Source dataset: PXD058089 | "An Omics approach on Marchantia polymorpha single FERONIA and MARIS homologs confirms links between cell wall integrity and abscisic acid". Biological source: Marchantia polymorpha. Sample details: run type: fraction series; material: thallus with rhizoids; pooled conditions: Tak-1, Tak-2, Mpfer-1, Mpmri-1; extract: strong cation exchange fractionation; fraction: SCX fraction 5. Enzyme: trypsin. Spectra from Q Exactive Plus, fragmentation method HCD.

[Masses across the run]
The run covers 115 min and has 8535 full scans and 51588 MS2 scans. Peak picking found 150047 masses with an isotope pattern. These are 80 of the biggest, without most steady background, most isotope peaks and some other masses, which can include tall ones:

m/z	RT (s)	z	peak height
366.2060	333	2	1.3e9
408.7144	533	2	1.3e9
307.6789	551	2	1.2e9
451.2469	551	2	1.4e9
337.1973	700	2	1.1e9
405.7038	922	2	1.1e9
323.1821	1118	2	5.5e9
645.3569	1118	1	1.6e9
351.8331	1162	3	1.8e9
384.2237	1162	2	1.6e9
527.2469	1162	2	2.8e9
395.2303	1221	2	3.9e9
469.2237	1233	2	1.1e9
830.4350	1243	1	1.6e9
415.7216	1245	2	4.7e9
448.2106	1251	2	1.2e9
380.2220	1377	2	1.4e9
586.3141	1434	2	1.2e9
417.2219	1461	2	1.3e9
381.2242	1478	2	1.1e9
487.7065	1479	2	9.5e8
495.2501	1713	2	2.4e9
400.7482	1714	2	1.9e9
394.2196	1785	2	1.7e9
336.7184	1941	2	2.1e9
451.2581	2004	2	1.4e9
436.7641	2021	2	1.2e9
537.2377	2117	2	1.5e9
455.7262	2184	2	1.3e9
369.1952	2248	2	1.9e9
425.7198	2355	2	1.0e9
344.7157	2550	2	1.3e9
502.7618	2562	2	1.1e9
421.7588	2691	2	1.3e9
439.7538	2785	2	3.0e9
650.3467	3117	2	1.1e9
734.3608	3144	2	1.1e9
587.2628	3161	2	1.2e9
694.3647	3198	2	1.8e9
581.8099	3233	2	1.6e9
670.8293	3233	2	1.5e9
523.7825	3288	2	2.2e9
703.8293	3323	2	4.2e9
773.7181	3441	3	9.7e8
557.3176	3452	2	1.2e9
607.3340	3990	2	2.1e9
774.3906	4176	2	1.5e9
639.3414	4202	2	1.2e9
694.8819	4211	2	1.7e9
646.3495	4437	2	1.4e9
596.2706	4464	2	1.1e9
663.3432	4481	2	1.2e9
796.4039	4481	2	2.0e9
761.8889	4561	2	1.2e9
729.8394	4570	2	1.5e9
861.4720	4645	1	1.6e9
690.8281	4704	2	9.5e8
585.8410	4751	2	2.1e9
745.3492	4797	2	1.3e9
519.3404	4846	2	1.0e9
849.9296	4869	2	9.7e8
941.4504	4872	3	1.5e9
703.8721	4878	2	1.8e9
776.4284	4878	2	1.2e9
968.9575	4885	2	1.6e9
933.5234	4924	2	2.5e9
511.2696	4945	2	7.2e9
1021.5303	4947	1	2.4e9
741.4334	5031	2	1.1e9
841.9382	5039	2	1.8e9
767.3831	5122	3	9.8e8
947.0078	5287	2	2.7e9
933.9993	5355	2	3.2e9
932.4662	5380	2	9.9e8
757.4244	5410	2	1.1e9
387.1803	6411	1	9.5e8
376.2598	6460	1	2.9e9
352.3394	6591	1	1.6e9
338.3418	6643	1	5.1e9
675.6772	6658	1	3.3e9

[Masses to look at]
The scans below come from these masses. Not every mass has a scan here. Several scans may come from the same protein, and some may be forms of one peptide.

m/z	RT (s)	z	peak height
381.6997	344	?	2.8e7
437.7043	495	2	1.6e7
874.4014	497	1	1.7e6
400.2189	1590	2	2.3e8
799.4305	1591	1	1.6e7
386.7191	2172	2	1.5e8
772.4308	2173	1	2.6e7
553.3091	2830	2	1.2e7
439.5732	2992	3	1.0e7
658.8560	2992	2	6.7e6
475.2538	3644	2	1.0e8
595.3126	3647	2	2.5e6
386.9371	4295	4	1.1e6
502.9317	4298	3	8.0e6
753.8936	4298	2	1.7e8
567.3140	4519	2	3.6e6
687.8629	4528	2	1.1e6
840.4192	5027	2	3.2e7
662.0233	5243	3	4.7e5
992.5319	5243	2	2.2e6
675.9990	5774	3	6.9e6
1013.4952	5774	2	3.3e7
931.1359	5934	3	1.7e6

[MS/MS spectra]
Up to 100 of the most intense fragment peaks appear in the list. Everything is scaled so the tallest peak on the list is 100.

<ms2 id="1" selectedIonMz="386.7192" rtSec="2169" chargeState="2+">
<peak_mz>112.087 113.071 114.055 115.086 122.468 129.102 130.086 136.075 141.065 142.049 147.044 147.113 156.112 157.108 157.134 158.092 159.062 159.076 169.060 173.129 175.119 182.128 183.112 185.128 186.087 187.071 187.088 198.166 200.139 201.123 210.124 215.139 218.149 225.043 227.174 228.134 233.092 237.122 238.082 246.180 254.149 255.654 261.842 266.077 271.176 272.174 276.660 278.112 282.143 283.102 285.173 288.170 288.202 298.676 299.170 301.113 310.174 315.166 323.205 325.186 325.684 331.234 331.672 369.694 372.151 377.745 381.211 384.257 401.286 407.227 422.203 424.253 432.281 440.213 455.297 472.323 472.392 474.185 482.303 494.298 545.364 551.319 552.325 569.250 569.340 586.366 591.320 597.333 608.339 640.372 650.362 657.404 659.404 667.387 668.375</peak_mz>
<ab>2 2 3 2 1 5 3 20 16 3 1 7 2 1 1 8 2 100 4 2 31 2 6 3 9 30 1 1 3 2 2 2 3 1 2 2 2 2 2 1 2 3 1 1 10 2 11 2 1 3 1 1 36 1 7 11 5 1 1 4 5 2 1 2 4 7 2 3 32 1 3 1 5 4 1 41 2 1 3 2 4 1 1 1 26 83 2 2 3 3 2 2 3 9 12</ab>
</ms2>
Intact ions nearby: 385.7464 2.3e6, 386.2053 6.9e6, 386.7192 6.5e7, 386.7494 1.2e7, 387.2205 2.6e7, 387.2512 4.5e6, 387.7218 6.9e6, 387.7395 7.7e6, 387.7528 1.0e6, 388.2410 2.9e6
Ion assignments: 175.119 (y1+ +R), 288.202 (y2+ +L), 401.286 (y3+ +L), 472.323 (y4+ +A), 586.366 (y5+ +N), 657.404 (y6+ +A), 187.071 (b2+ +DA), 301.113 (b3+ +N), 372.151 (b4+ +A), 157.108 (y1-H2O+), 158.092 (y1-NH3+), 271.176 (y2-NH3+), 384.257 (y3-NH3+), 455.297 (y4-NH3+), 569.340 (y5-NH3+), 285.173 (y5-NH3++), 640.372 (y6-NH3+), 169.060 (b2-H2O+), 283.102 (b3-H2O+), 159.076 (a2+), 157.134 (int AL-CO), 185.128 (int AL), 186.087 (int AN), 227.174 (int LL), 299.170 (int NAL), 112.087 (R-NH3 immonium)
Likeliest peptide: DANALLR
Probability: 0.99

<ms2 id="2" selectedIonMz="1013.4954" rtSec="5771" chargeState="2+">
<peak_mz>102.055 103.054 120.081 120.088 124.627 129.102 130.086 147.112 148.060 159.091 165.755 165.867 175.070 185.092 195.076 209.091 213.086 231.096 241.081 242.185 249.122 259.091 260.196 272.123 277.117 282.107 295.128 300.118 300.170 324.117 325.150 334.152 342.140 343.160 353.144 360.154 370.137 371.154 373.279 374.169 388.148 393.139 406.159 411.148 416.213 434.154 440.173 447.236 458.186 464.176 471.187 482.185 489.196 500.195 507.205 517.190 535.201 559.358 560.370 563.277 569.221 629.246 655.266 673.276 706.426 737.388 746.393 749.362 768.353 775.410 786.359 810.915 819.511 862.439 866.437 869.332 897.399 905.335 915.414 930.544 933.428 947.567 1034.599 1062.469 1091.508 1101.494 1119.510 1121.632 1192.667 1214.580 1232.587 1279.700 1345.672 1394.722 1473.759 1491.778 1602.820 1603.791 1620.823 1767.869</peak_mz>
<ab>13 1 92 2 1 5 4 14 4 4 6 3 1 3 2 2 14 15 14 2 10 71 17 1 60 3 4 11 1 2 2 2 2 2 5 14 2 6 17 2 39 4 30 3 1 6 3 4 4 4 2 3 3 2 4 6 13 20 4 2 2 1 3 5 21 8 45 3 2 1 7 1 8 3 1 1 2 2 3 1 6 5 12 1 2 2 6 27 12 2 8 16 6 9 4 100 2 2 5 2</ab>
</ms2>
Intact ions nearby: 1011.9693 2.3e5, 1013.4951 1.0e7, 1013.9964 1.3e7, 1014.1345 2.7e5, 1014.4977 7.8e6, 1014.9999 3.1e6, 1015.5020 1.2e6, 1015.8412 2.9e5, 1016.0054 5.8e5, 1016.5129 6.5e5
Ion assignments: 147.112 (y1+ +K), 260.196 (y2+ +L), 373.279 (y3+ +L), 559.358 (y4+ +W), 706.426 (y5+ +F), 819.511 (y6+ +I), 947.567 (y7+ +Q), 1034.599 (y8+ +S), 1121.632 (y9+ +S), 1192.667 (y10+ +A), 1279.700 (y11+ +S), 1394.722 (y12+ +D), 1491.778 (y13+ +P), 746.393 (y13++), 1620.823 (y14+ +E), 810.915 (y14++), 259.091 (b2+ +EE), 406.159 (b3+ +F), 535.201 (b4+ +E), 129.102 (y1-H2O+), 130.086 (y1-NH3+), 242.185 (y2-H2O+), 930.544 (y7-NH3+), 1473.759 (y13-H2O+), 737.388 (y13-H2O++), 1602.820 (y14-H2O+), 1603.791 (y14-NH3+), 241.081 (b2-H2O+), 388.148 (b3-H2O+), 517.190 (b4-H2O+), 102.055 (a1+), 231.096 (a2+), 507.205 (a4+), 175.070 (int SS), 185.092 (int PD-CO), 213.086 (int PD), 249.122 (int EF-CO), 277.117 (int EF), 282.107 (int PDS-H2O), 300.118 (int PDS), 300.170 (int WL), 334.152 (int FW), 371.154 (int PDSA), 374.169 (int FEP), 416.213 (int SSQI), 447.236 (int IFW), 458.186 (int PDSAS), 489.196 (int FEPD), 120.081 (F immonium), 159.091 (W immonium)
Likeliest peptide: EEFEPDSASSQIFWLLK
Probability: 0.99

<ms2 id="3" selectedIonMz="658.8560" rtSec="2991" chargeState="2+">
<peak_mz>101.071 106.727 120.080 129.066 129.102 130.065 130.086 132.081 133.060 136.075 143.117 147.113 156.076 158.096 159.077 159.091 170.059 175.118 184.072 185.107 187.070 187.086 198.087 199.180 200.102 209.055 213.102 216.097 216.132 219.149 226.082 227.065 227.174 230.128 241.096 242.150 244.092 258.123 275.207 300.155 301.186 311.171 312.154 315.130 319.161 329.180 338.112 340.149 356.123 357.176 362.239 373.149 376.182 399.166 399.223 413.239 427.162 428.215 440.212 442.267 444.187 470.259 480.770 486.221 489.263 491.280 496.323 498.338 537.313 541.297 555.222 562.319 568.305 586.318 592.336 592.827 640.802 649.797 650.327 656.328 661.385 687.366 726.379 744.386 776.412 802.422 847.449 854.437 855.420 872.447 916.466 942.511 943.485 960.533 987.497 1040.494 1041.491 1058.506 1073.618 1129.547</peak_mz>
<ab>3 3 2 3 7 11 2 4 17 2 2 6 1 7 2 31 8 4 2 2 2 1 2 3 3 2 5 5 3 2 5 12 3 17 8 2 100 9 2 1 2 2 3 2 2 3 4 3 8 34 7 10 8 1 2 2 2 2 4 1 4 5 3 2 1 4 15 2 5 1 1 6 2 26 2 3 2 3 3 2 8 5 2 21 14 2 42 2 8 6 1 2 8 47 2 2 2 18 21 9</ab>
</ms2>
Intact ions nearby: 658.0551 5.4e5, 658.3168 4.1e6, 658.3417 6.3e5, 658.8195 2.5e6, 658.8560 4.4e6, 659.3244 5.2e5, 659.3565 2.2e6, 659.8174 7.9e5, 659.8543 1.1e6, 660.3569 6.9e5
Ion assignments: 147.113 (y1+ +K), 275.207 (y2+ +K), 362.239 (y3+ +S), 491.280 (y4+ +E), 562.319 (y5+ +A), 661.385 (y6+ +V), 776.412 (y7+ +D), 847.449 (y8+ +A), 960.533 (y9+ +L), 480.770 (y9++), 1073.618 (y10+ +I), 537.313 (y10++), 244.092 (b2+ +DQ), 357.176 (b3+ +I), 470.259 (b4+ +L), 541.297 (b5+ +A), 656.328 (b6+ +D), 129.102 (y1-H2O+), 130.086 (y1-NH3+), 592.336 (y11-H2O++), 592.827 (y11-NH3++), 226.082 (b2-H2O+), 227.065 (b2-NH3+), 340.149 (b3-NH3+), 216.097 (a2+), 329.180 (a3+), 442.267 (a4+), 159.077 (int AD-CO), 187.070 (int AD), 199.180 (int IL-CO), 216.132 (int SK), 227.174 (int IL), 242.150 (int QI), 300.155 (int LAD), 399.223 (int LADV), 413.239 (int ILAD), 101.071 (Q immonium)
Likeliest peptide: DQILADVAESKK
Probability: 0.99
Probably co-isolated: WADAQGTPLGGDK (2+, m/z 658.32): 258.123 (b2+), 319.161 (y3+), 373.149 (b3+), 376.182 (y4+), 444.187 (b4+), 489.263 (y5+), 586.318 (y6+), 687.366 (y7+), 744.386 (y8+), 872.447 (y9+), 943.485 (y10+), 1058.506 (y11+), 1129.547 (y12+)

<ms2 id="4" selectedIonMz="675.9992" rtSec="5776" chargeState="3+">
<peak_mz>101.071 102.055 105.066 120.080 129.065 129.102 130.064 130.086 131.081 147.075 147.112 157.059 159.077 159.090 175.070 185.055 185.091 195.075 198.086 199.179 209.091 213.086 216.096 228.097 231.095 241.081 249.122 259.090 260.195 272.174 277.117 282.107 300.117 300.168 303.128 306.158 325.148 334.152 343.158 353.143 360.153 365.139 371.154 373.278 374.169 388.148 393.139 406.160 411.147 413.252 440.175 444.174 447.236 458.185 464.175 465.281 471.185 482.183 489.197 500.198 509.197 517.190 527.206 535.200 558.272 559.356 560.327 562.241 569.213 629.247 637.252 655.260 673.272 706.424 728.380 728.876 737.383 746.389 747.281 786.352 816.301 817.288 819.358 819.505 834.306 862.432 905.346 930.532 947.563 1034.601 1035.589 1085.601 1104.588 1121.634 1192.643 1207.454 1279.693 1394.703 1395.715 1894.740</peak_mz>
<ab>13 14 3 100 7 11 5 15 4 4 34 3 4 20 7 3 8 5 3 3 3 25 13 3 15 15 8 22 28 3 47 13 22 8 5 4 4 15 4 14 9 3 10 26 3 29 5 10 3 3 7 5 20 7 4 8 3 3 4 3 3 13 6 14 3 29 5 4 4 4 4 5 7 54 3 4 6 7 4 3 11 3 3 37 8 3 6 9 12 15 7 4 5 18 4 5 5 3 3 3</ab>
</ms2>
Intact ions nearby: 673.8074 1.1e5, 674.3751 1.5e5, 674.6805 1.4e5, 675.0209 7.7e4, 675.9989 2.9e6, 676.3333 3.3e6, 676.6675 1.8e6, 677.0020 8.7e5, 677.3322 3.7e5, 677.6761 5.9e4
Same neutral mass as scan 2, in a different charge state and at about the same time. The peaks in common include scan 2's y4+, y5+, y6+, y7+, y8+, y9+, y11+ and y13++.
Ion assignments: 147.112 (y1+ +K), 260.195 (y2+ +L), 373.278 (y3+ +L), 559.356 (y4+ +W), 706.424 (y5+ +F), 819.505 (y6+ +I), 947.563 (y7+ +Q), 1034.601 (y8+ +S), 1121.634 (y9+ +S), 1279.693 (y11+ +SA), 746.389 (y13++ +PD), 259.090 (b2+ +EE), 406.160 (b3+ +F), 535.200 (b4+ +E), 747.281 (b6+ +PD), 834.306 (b7+ +S), 905.346 (b8+ +A), 1207.454 (b11+ +SSQ), 129.102 (y1-H2O+), 130.086 (y1-NH3+), 930.532 (y7-NH3+), 1104.588 (y9-NH3+), 737.383 (y13-H2O++), 241.081 (b2-H2O+), 388.148 (b3-H2O+), 517.190 (b4-H2O+), 816.301 (b7-H2O+), 102.055 (a1+), 231.095 (a2+), 131.081 (int SA-CO), 147.075 (int SS-CO), 157.059 (int SS-H2O), 159.077 (int SA), 175.070 (int SS), 185.091 (int PD-CO), 198.086 (int SQ-H2O), 213.086 (int PD), 216.096 (int SQ), 249.122 (int EF-CO), 272.174 (int WL-CO), 277.117 (int EF), 282.107 (int PDS-H2O), 300.117 (int PDS), 300.168 (int WL), 303.128 (int SSQ), 306.158 (int FW-CO), 334.152 (int FW), 371.154 (int PDSA), 374.169 (int FEP), 413.252 (int WLL), 447.236 (int IFW), 458.185 (int PDSAS), 489.197 (int FEPD), 101.071 (Q immonium), 120.080 (F immonium), 159.090 (W immonium)
Likeliest peptide: EEFEPDSASSQIFWLLK
Probability: 0.99

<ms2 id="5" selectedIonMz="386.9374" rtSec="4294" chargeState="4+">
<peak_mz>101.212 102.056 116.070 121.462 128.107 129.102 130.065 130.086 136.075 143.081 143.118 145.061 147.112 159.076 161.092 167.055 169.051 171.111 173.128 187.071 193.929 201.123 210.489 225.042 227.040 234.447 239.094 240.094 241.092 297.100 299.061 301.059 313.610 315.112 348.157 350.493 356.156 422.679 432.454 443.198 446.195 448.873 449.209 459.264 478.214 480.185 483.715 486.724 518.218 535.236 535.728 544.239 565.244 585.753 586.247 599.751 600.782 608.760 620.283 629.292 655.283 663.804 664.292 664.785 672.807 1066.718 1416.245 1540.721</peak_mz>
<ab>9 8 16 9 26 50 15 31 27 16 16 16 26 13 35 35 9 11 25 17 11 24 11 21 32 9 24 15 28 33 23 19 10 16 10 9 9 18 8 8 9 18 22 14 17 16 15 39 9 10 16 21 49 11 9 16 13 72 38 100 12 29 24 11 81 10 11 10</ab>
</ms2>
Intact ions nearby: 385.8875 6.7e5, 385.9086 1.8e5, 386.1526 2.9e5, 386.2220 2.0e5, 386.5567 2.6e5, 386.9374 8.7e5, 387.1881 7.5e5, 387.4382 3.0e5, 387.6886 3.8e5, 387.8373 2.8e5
Ion assignments: 147.112 (y1+ +K), 544.239 (y9++), 600.782 (y10++ +L), 629.292 (y11++ +G), 672.807 (y12++ +S), 201.123 (b2+ +VT), 129.102 (y1-H2O+), 130.086 (y1-NH3+), 535.236 (y9-H2O++), 535.728 (y9-NH3++), 620.283 (y11-H2O++), 663.804 (y12-H2O++), 664.292 (y12-NH3++), 173.128 (a2+), 348.157 (int PSY), 136.075 (Y immonium)
Likeliest peptide: VTSGLDNLVNPSYK plus a calcium ion in place of two protons (+37.947 Da), site not determined
Probability: 0.40

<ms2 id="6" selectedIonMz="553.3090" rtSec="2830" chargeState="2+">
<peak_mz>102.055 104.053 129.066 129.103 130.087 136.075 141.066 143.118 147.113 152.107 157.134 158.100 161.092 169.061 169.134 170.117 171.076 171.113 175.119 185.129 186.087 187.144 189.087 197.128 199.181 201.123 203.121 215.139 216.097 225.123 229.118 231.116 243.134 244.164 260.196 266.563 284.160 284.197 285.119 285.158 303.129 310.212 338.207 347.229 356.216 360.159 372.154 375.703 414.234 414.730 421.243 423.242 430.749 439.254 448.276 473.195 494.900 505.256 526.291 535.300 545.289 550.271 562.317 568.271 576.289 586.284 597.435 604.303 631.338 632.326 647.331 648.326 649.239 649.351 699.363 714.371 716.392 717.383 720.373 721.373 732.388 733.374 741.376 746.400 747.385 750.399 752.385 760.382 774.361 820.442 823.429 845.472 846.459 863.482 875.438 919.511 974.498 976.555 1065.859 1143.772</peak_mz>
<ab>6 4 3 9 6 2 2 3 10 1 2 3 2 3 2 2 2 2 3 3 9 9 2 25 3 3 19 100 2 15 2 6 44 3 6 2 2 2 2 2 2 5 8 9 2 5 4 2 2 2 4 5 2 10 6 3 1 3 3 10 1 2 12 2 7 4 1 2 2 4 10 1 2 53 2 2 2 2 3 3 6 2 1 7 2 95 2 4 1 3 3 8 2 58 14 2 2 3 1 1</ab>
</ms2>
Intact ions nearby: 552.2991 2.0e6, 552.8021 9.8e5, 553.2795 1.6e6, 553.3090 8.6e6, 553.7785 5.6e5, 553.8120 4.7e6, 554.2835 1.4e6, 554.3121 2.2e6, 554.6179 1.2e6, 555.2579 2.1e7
Ion assignments: 147.113 (y1+ +K), 260.196 (y2+ +L), 347.229 (y3+ +S), 448.276 (y4+ +T), 562.317 (y5+ +N), 649.351 (y6+ +S), 750.399 (y7+ +T), 375.703 (y7++), 863.482 (y8+ +L), 243.134 (b2+ +EL), 356.216 (b3+ +L), 129.103 (y1-H2O+), 130.087 (y1-NH3+), 545.289 (y5-NH3+), 631.338 (y6-H2O+), 632.326 (y6-NH3+), 732.388 (y7-H2O+), 733.374 (y7-NH3+), 845.472 (y8-H2O+), 846.459 (y8-NH3+), 423.242 (y8-H2O++), 225.123 (b2-H2O+), 338.207 (b3-H2O+), 439.254 (b4-H2O+), 526.291 (b5-H2O+), 741.376 (b7-H2O+), 102.055 (a1+), 215.139 (a2+), 161.092 (int TS-CO), 171.076 (int TS-H2O), 189.087 (int TS), 201.123 (int SL), 216.097 (int NT), 285.119 (int TSN-H2O), 303.129 (int TSN)
Likeliest peptide: ELLTSNTSLK
Probability: 0.99

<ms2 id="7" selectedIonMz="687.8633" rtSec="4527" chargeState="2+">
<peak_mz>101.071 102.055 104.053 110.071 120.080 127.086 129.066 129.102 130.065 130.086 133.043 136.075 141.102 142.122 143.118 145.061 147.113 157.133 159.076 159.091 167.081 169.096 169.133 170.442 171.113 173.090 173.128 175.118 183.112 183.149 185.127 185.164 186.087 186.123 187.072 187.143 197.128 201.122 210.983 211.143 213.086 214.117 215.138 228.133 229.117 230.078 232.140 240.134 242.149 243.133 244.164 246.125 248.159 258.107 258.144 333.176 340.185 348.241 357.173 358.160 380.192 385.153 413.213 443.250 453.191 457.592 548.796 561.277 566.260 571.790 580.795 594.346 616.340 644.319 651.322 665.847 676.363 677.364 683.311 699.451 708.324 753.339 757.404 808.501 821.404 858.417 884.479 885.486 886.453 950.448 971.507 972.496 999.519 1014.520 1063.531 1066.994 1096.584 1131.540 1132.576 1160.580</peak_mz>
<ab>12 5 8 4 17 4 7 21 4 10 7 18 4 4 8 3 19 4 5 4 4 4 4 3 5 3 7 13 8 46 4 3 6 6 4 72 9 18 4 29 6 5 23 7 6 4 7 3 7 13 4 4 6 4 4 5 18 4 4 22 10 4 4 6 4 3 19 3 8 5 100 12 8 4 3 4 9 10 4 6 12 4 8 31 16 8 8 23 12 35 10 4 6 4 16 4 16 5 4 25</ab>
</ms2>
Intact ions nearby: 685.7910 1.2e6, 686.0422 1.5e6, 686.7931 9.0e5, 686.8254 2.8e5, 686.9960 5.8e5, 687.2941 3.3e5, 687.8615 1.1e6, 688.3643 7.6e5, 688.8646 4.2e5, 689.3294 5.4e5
Ion assignments: 147.113 (y1+ +K), 333.176 (y3+ +GE), 708.324 (y6+ +M[Oxidation]VE), 821.404 (y7+ +I), 950.448 (y8+ +E), 1063.531 (y9+ +L), 1160.580 (y10+ +P), 580.795 (y10++), 215.138 (b2+ +TI), 129.102 (y1-H2O+), 130.086 (y1-NH3+), 258.144 (y2-H2O+), 644.319 (y6-CH4SO+), 757.404 (y7-CH4SO+), 886.453 (y8-CH4SO+), 1096.584 (y10-CH4SO+), 548.796 (y10-CH4SO++), 571.790 (y10-H2O++), 197.128 (b2-H2O+), 187.143 (a2+), 340.185 (int PLE), 102.055 (E immonium), 104.053 (M immonium)
Likeliest peptide: TIPLEIM[Oxidation]VEGEK
Probability: 0.99

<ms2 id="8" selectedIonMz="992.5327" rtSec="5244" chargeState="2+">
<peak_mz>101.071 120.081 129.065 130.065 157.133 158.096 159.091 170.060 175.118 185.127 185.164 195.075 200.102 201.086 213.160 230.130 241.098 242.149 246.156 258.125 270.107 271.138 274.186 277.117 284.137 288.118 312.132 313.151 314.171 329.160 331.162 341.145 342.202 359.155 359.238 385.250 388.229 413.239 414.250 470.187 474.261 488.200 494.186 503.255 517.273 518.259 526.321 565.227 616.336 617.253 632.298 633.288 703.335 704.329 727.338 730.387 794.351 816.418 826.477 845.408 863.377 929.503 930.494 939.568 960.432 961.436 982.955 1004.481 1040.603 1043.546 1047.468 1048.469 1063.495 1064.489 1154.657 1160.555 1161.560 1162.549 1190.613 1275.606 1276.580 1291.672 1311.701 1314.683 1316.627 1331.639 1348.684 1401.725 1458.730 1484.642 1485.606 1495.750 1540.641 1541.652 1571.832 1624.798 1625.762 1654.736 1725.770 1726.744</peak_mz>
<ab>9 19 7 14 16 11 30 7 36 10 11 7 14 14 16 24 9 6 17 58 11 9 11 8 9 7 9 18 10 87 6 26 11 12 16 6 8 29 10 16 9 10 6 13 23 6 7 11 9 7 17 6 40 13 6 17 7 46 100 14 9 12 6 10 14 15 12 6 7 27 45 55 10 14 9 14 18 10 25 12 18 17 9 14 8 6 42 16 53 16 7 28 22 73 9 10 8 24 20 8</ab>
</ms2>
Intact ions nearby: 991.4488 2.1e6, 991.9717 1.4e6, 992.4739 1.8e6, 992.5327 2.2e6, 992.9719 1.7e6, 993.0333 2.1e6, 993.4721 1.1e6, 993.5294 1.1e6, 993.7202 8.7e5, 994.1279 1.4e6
Ion assignments: 175.118 (y1+ +R), 388.229 (y3+ +VN), 503.255 (y4+ +D), 616.336 (y5+ +L), 826.477 (y7+ +PI), 939.568 (y8+ +I), 1040.603 (y9+ +T), 1154.657 (y10+ +N), 1314.683 (y11+ +C[Carbamidomethyl]), 1401.725 (y12+ +S), 1458.730 (y13+ +G), 1571.832 (y14+ +I), 213.160 (b2+ +VL), 342.202 (b3+ +E), 413.239 (b4+ +A), 526.321 (b5+ +I), 185.164 (a2+), 242.149 (int AIG), 314.171 (int LEA)
Likeliest peptide: VLEAIGSC[Carbamidomethyl]NTIPILDVNR
Probability: 0.99
Probably co-isolated: ETGAEFGTFNILADNEVR (2+, m/z 991.98): 274.186 (y2+), 288.118 (b3+), 359.155 (b4+), 488.200 (b5+), 517.273 (y4+), 632.298 (y5+), 703.335 (y6+), 816.418 (y7+), 929.503 (y8+), 1043.546 (y9+), 1190.613 (y10+), 1348.684 (y12+), 1495.750 (y13+), 1624.798 (y14+)

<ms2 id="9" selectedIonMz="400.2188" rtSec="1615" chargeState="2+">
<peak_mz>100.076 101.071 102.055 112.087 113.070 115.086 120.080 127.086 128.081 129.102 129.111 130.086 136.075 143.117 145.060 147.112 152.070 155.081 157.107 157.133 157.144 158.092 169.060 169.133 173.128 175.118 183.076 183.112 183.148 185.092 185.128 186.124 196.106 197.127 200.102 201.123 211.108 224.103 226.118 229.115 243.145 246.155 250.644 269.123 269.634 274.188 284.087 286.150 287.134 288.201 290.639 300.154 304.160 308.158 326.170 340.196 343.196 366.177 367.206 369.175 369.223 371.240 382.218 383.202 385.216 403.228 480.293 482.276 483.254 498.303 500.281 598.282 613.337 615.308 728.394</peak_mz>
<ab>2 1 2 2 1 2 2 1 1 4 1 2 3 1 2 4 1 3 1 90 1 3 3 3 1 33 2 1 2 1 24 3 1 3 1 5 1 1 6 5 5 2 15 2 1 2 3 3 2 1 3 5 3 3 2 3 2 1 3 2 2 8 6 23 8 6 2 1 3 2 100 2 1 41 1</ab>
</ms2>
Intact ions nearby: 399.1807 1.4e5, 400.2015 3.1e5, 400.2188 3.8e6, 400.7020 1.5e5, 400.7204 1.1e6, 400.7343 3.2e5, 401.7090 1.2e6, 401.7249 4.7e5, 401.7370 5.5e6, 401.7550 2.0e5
Ion assignments: 175.118 (y1+ +R), 304.160 (y2+ +E), 403.228 (y3+ +V), 500.281 (y4+ +P), 250.644 (y4++), 615.308 (y5+ +D), 308.158 (y5++), 728.394 (y6+ +I), 185.128 (b2+ +AI), 300.154 (b3+ +D), 157.107 (y1-H2O+), 158.092 (y1-NH3+), 286.150 (y2-H2O+), 287.134 (y2-NH3+), 385.216 (y3-H2O+), 482.276 (y4-H2O+), 483.254 (y4-NH3+), 598.282 (y5-NH3+), 157.133 (a2+), 169.133 (int PV-CO), 197.127 (int PV), 326.170 (int IDP), 102.055 (E immonium), 112.087 (R-NH3 immonium)
Likeliest peptide: AIDPVER
Probability: 0.99

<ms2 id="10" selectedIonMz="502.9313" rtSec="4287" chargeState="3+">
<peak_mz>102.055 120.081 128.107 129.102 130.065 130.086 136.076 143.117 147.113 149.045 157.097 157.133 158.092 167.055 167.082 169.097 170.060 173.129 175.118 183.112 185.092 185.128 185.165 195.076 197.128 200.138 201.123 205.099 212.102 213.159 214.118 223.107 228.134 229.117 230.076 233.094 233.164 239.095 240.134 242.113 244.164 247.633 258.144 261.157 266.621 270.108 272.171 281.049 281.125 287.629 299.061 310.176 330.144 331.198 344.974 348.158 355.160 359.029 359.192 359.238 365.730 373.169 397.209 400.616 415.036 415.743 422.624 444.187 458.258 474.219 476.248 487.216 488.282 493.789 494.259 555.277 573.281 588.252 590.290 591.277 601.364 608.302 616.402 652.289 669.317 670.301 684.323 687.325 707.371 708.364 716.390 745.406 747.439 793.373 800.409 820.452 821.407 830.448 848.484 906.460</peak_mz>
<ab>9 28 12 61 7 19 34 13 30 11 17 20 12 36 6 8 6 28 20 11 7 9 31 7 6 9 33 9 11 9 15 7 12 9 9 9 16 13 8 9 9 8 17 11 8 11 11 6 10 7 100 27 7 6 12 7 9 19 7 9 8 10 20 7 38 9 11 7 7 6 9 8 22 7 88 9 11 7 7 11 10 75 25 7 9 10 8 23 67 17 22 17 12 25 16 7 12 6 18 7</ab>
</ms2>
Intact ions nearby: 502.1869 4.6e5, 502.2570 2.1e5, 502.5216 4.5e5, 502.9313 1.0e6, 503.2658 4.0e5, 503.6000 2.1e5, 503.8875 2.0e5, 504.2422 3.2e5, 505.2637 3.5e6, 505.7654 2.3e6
Ion assignments: 147.113 (y1+ +K), 310.176 (y2+ +Y), 397.209 (y3+ +S), 494.259 (y4+ +P), 247.633 (y4++), 608.302 (y5+ +N), 707.371 (y6+ +V), 820.452 (y7+ +L), 201.123 (b2+ +VT), 458.258 (b5+ +SGL), 573.281 (b6+ +D), 687.325 (b7+ +N), 800.409 (b8+ +L), 129.102 (y1-H2O+), 130.086 (y1-NH3+), 476.248 (y4-H2O+), 590.290 (y5-H2O+), 591.277 (y5-NH3+), 183.112 (b2-H2O+), 555.277 (b6-H2O+), 669.317 (b7-H2O+), 670.301 (b7-NH3+), 173.129 (a2+), 359.192 (int TSGL), 373.169 (int SGLD), 136.076 (Y immonium)
Likeliest peptide: VTSGLDNLVNPSYK
Probability: 0.99
Probably co-isolated: GVTMTALLAK (2+, m/z 502.79): 157.097 (b2+), 258.144 (b3+), 616.402 (y6+), 747.439 (y7+), 848.484 (y8+)

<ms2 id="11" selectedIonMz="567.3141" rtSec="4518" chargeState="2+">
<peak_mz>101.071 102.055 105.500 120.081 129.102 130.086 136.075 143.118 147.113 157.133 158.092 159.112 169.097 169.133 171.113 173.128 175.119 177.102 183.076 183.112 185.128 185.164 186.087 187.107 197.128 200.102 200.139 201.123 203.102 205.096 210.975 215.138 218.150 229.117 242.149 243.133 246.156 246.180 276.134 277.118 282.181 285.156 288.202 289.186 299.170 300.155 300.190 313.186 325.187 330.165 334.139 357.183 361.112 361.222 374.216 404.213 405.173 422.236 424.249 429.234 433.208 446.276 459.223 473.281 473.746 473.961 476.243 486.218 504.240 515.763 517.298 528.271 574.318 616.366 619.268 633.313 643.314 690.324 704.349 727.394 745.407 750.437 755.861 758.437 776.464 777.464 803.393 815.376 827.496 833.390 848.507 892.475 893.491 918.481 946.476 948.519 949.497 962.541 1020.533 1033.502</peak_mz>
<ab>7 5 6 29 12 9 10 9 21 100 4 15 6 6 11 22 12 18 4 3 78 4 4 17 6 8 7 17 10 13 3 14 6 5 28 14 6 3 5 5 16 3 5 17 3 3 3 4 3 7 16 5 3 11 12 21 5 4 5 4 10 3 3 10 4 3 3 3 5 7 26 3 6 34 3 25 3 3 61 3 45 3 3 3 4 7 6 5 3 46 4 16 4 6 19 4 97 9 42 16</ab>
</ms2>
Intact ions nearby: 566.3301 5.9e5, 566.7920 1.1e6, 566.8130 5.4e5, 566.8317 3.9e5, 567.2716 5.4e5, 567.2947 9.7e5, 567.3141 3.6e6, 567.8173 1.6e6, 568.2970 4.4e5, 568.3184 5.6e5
Ion assignments: 147.113 (y1+ +K), 218.150 (y2+ +A), 289.186 (y3+ +A), 404.213 (y4+ +D), 517.298 (y5+ +I), 616.366 (y6+ +V), 745.407 (y7+ +E), 892.475 (y8+ +F), 949.497 (y9+ +G), 1020.533 (y10+ +A), 185.128 (b2+ +LA), 242.149 (b3+ +G), 129.102 (y1-H2O+), 130.086 (y1-NH3+), 200.139 (y2-H2O+), 201.123 (y2-NH3+), 727.394 (y7-H2O+), 157.133 (a2+), 177.102 (int GF-CO), 205.096 (int GF), 229.117 (int EV), 276.134 (int AGF), 277.118 (int FE), 300.155 (int IDA), 334.139 (int GFE), 405.173 (int AGFE), 433.208 (int GFEV), 102.055 (E immonium), 120.081 (F immonium)
Likeliest peptide: LAGFEVIDAAK
Probability: 0.99

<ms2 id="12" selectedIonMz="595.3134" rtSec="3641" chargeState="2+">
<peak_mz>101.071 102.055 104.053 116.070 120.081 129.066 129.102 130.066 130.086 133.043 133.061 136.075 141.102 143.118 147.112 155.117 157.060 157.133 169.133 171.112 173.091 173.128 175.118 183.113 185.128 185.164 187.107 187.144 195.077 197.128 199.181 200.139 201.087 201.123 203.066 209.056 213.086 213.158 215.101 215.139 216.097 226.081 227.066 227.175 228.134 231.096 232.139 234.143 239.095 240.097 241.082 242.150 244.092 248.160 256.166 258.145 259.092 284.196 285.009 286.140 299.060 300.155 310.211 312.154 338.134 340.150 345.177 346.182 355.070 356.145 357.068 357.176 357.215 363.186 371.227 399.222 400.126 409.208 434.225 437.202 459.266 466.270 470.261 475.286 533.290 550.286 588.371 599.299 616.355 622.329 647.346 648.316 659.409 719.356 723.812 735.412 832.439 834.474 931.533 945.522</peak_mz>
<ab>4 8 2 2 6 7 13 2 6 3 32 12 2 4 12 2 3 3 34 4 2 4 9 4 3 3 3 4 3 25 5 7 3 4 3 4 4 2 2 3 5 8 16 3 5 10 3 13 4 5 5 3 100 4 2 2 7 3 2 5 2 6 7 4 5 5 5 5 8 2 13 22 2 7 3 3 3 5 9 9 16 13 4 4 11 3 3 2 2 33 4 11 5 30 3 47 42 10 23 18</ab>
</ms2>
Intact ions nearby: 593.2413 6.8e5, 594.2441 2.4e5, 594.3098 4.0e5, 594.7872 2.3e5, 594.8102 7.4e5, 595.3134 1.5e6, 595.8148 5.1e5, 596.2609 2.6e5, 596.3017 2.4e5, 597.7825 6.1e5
Ion assignments: 147.112 (y1+ +K), 234.143 (y2+ +S), 363.186 (y3+ +E), 434.225 (y4+ +A), 533.290 (y5+ +V), 648.316 (y6+ +D), 719.356 (y7+ +A), 832.439 (y8+ +L), 945.522 (y9+ +I), 244.092 (b2+ +DQ), 357.176 (b3+ +I), 470.261 (b4+ +L), 129.102 (y1-H2O+), 130.086 (y1-NH3+), 345.177 (y3-H2O+), 258.145 (y5-H2O++), 226.081 (b2-H2O+), 227.066 (b2-NH3+), 340.150 (b3-NH3+), 216.097 (a2+), 286.140 (int ADV), 300.155 (int LAD), 399.222 (int LADV), 101.071 (Q immonium), 102.055 (E immonium)
Likeliest peptide: DQILADVAESK with an M+1 precursor
Probability: 0.99

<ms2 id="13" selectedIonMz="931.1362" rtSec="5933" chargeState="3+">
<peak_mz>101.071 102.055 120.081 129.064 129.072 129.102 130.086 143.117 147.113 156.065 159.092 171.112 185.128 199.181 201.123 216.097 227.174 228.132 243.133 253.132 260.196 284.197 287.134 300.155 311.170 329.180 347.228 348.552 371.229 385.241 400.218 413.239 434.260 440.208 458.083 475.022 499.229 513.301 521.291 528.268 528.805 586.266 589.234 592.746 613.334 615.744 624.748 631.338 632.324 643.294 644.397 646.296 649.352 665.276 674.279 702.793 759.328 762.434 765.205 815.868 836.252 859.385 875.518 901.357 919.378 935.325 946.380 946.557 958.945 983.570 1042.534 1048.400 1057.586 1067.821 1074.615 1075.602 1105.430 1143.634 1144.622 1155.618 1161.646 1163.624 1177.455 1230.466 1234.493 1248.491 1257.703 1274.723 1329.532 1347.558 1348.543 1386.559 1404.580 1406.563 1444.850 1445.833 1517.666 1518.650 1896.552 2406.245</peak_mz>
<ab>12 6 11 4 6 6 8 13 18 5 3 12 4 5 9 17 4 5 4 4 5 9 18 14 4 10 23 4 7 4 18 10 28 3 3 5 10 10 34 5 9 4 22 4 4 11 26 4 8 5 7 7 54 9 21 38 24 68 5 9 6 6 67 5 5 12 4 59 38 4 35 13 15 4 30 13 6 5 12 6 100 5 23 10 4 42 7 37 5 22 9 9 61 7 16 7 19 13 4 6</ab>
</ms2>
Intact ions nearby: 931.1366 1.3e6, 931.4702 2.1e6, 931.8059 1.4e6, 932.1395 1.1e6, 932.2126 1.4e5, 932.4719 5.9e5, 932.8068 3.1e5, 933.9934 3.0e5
Ion assignments: 147.113 (y1+ +K), 260.196 (y2+ +L), 347.228 (y3+ +S), 434.260 (y4+ +S), 521.291 (y5+ +S), 649.352 (y6+ +Q), 762.434 (y7+ +I), 875.518 (y8+ +L), 946.557 (y9+ +A), 1074.615 (y10+ +Q), 1161.646 (y11+ +S), 1274.723 (y12+ +L), 171.112 (b2+ +IG), 300.155 (b3+ +E), 413.239 (b4+ +I), 528.268 (b5+ +D), 643.294 (b6+ +D), 919.378 (b8+ +M[Oxidation]E), 1177.455 (b10+ +EE), 1248.491 (b11+ +A), 1347.558 (b12+ +V), 1404.580 (b13+ +G), 1517.666 (b14+ +I), 129.102 (y1-H2O+), 130.086 (y1-NH3+), 631.338 (y6-H2O+), 632.324 (y6-NH3+), 1057.586 (y10-NH3+), 528.805 (y10-H2O++), 1143.634 (y11-H2O+), 1144.622 (y11-NH3+), 1257.703 (y12-NH3+), 901.357 (b8-H2O+), 1386.559 (b13-H2O+), 143.117 (a2+), 385.241 (a4+), 185.128 (int AL), 199.181 (int IL-CO), 201.123 (int LS), 216.097 (int SQ), 227.174 (int IL), 228.132 (int AVG), 243.133 (int EI), 284.197 (int GIL), 287.134 (int SQA), 311.170 (int LSQ-H2O), 329.180 (int LSQ), 371.229 (int GILS), 400.218 (int LSQA), 101.071 (Q immonium), 102.055 (E immonium)
Likeliest peptide: IGEIDDM[Oxidation]EEEAVGILSQALIQSSSLK
Probability: 0.99

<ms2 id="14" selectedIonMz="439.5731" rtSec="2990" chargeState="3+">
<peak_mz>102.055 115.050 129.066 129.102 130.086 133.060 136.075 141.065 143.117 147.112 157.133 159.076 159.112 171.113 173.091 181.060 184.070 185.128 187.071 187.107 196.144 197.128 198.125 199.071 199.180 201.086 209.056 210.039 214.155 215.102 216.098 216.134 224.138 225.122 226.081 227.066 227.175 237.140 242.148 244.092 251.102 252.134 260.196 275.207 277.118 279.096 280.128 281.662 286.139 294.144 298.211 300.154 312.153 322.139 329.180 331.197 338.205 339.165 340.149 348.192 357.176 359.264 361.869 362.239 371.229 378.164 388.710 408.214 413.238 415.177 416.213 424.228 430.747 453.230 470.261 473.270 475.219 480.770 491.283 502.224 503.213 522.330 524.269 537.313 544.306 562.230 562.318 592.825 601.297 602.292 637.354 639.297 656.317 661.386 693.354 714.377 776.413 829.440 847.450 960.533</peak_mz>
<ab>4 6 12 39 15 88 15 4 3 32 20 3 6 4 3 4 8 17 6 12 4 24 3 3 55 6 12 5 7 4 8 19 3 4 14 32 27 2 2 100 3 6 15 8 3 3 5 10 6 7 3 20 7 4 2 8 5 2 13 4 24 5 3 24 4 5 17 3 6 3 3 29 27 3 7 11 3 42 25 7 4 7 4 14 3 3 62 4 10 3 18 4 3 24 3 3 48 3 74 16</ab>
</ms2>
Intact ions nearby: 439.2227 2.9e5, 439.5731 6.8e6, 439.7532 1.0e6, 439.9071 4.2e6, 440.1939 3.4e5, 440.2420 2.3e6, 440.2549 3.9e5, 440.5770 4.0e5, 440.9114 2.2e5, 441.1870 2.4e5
Same neutral mass as scan 3, in a different charge state and at about the same time. Shared peaks include scan 3's y4+, y5+, y6+, y7+, y8+, y9+, y9++ and y10++.
Ion assignments: 147.112 (y1+ +K), 275.207 (y2+ +K), 362.239 (y3+ +S), 491.283 (y4+ +E), 562.318 (y5+ +A), 281.662 (y5++), 661.386 (y6+ +V), 331.197 (y6++), 776.413 (y7+ +D), 388.710 (y7++), 847.450 (y8+ +A), 424.228 (y8++), 960.533 (y9+ +L), 480.770 (y9++), 537.313 (y10++ +I), 244.092 (b2+ +DQ), 357.176 (b3+ +I), 470.261 (b4+ +L), 656.317 (b6+ +AD), 129.102 (y1-H2O+), 130.086 (y1-NH3+), 473.270 (y4-H2O+), 237.140 (y4-H2O++), 544.306 (y5-H2O+), 829.440 (y8-H2O+), 592.825 (y11-NH3++), 226.081 (b2-H2O+), 227.066 (b2-NH3+), 339.165 (b3-H2O+), 340.149 (b3-NH3+), 453.230 (b4-NH3+), 524.269 (b5-NH3+), 639.297 (b6-NH3+), 216.098 (a2+), 329.180 (a3+), 143.117 (int VA-CO), 157.133 (int LA-CO), 159.076 (int AD-CO), 171.113 (int VA), 173.091 (int AE-CO), 185.128 (int LA), 187.071 (int AD), 187.107 (int DV-CO), 198.125 (int SK-H2O), 199.180 (int IL-CO), 201.086 (int AE), 214.155 (int QI-CO), 215.102 (int DV), 216.134 (int SK), 227.175 (int IL), 242.148 (int QI), 286.139 (int ADV), 298.211 (int ILA), 300.154 (int LAD), 413.238 (int ILAD), 416.213 (int AESK), 102.055 (E immonium)
Likeliest peptide: DQILADVAESKK
Probability: 0.99

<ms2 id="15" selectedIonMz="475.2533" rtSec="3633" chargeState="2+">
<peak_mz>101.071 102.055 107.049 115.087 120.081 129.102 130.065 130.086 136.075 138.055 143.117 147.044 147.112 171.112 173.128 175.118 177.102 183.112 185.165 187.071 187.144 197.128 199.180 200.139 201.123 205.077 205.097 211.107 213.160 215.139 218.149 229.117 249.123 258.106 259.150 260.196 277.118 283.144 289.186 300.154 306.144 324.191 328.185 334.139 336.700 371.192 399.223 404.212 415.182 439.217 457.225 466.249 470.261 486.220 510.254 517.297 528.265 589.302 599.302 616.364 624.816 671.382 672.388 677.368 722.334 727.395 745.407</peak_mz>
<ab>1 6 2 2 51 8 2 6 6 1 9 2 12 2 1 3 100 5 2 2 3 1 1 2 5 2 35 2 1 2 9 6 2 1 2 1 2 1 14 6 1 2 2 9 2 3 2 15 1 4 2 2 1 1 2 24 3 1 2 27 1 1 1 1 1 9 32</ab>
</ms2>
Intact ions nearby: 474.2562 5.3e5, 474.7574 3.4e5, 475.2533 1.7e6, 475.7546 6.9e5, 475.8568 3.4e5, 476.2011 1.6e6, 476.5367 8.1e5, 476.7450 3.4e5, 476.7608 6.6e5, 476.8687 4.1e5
Ion assignments: 147.112 (y1+ +K), 218.149 (y2+ +A), 289.186 (y3+ +A), 404.212 (y4+ +D), 517.297 (y5+ +L), 259.150 (y5++), 616.364 (y6+ +V), 745.407 (y7+ +E), 205.097 (b2+ +GF), 334.139 (b3+ +E), 129.102 (y1-H2O+), 130.086 (y1-NH3+), 200.139 (y2-H2O+), 201.123 (y2-NH3+), 727.395 (y7-H2O+), 177.102 (a2+), 306.144 (a3+), 466.249 (parent-H2O++), 185.165 (int VL-CO), 187.071 (int DA), 211.107 (int EV-H2O), 213.160 (int VL), 229.117 (int EV), 249.123 (int FE-CO), 258.106 (int DAA), 277.118 (int FE), 300.154 (int LDA), 328.185 (int VLD), 371.192 (int LDAA), 399.223 (int VLDA), 457.225 (int EVLD), 102.055 (E immonium), 120.081 (F immonium)
Likeliest peptide: GFEVLDAAK
Probability: 0.50
Close rivals: GFEVIDAAK - 0.50
These differ only by I and L, which have the same mass.

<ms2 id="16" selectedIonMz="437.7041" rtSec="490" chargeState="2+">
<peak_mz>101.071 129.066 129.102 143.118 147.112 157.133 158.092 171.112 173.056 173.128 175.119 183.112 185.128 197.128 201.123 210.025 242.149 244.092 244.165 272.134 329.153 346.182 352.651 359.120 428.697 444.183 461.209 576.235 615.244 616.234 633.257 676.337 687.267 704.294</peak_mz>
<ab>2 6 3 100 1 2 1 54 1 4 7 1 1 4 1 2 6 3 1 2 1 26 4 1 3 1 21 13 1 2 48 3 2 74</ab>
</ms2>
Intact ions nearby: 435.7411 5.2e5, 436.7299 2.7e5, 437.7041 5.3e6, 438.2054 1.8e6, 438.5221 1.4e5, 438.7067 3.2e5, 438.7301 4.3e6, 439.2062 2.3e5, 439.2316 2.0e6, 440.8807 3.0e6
Ion assignments: 175.119 (y1+ +R), 346.182 (y3+ +GN), 461.209 (y4+ +D), 576.235 (y5+ +D), 633.257 (y6+ +G), 704.294 (y7+ +A), 352.651 (y7++), 171.112 (b2+ +GL), 242.149 (b3+ +A), 158.092 (y1-NH3+), 272.134 (y2-NH3+), 329.153 (y3-NH3+), 444.183 (y4-NH3+), 615.244 (y6-H2O+), 616.234 (y6-NH3+), 687.267 (y7-NH3+), 143.118 (a2+), 428.697 (parent-H2O++), 101.071 (int AG-CO), 129.066 (int AG), 157.133 (int LA-CO), 173.056 (int GD), 185.128 (int LA), 244.092 (int AGD), 359.120 (int AGDD)
Likeliest peptide: GLAGDDGNR
Probability: 0.99

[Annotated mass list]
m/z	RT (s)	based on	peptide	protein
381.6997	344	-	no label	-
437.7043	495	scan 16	GLAGDDGNR	Plant heme peroxidase family profile domain-containing protein (A0A176WD76)
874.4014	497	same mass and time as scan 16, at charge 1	GLAGDDGNR	Plant heme peroxidase family profile domain-containing protein (A0A176WD76)
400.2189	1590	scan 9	AIDPVER	peptidylprolyl isomerase (A0A176VH22)
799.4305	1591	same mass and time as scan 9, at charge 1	AIDPVER	peptidylprolyl isomerase (A0A176VH22)
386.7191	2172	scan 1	DANALLR	peptidylprolyl isomerase (A0A176VH22)
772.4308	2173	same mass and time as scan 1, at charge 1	DANALLR	peptidylprolyl isomerase (A0A176VH22)
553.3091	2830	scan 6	ELLTSNTSLK	Plant heme peroxidase family profile domain-containing protein (A0A176WD76)
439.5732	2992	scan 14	DQILADVAESKK	peptidylprolyl isomerase (A0A176VH22)
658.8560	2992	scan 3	DQILADVAESKK	peptidylprolyl isomerase (A0A176VH22)
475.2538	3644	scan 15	GFEVLDAAK (I or L uncertain)	Plant heme peroxidase family profile domain-containing protein (A0A176WD76)
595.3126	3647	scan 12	DQILADVAESK with an M+1 precursor	peptidylprolyl isomerase (A0A176VH22)
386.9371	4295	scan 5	VTSGLDNLVNPSYK and a calcium ion in place of two protons (+37.947 Da), position not fixed by the fragments (only a guess)	peptidylprolyl isomerase (A0A176VH22), if the peptide is right
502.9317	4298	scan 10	VTSGLDNLVNPSYK	peptidylprolyl isomerase (A0A176VH22)
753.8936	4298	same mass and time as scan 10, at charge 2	VTSGLDNLVNPSYK	peptidylprolyl isomerase (A0A176VH22)
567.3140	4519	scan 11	LAGFEVIDAAK	Plant heme peroxidase family profile domain-containing protein (A0A176WD76)
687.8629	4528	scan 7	TIPLEIM[Oxidation]VEGEK	peptidylprolyl isomerase (A0A176VH22)
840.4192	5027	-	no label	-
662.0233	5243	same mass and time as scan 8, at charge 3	VLEAIGSC[Carbamidomethyl]NTIPILDVNR	Plant heme peroxidase family profile domain-containing protein (A0A176WD76)
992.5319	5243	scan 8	VLEAIGSC[Carbamidomethyl]NTIPILDVNR	Plant heme peroxidase family profile domain-containing protein (A0A176WD76)
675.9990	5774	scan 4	EEFEPDSASSQIFWLLK	peptidylprolyl isomerase (A0A176VH22)
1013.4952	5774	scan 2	EEFEPDSASSQIFWLLK	peptidylprolyl isomerase (A0A176VH22)
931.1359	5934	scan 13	IGEIDDM[Oxidation]EEEAVGILSQALIQSSSLK	Plant heme peroxidase family profile domain-containing protein (A0A176WD76)

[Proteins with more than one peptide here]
- Scans 1, 2, 3, 4, 7, 9, 10, 12 and 14: 7 peptides of peptidylprolyl isomerase (AXG93_3818s1590, A0A176VH22). These scans cover residues 158-164, 195-201, 215-226, 374-385, 418-434 and 477-490 of its 494 residues. Scan 5 may belong here too.
- Scans 6, 8, 11, 13, 15 and 16: 6 peptides of Plant heme peroxidase family profile domain-containing protein (AXG93_4031s1180, A0A176WD76). These scans cover residues 65-82, 202-227, 246-254, 273-282 and 1062-1072 of its 1306 residues.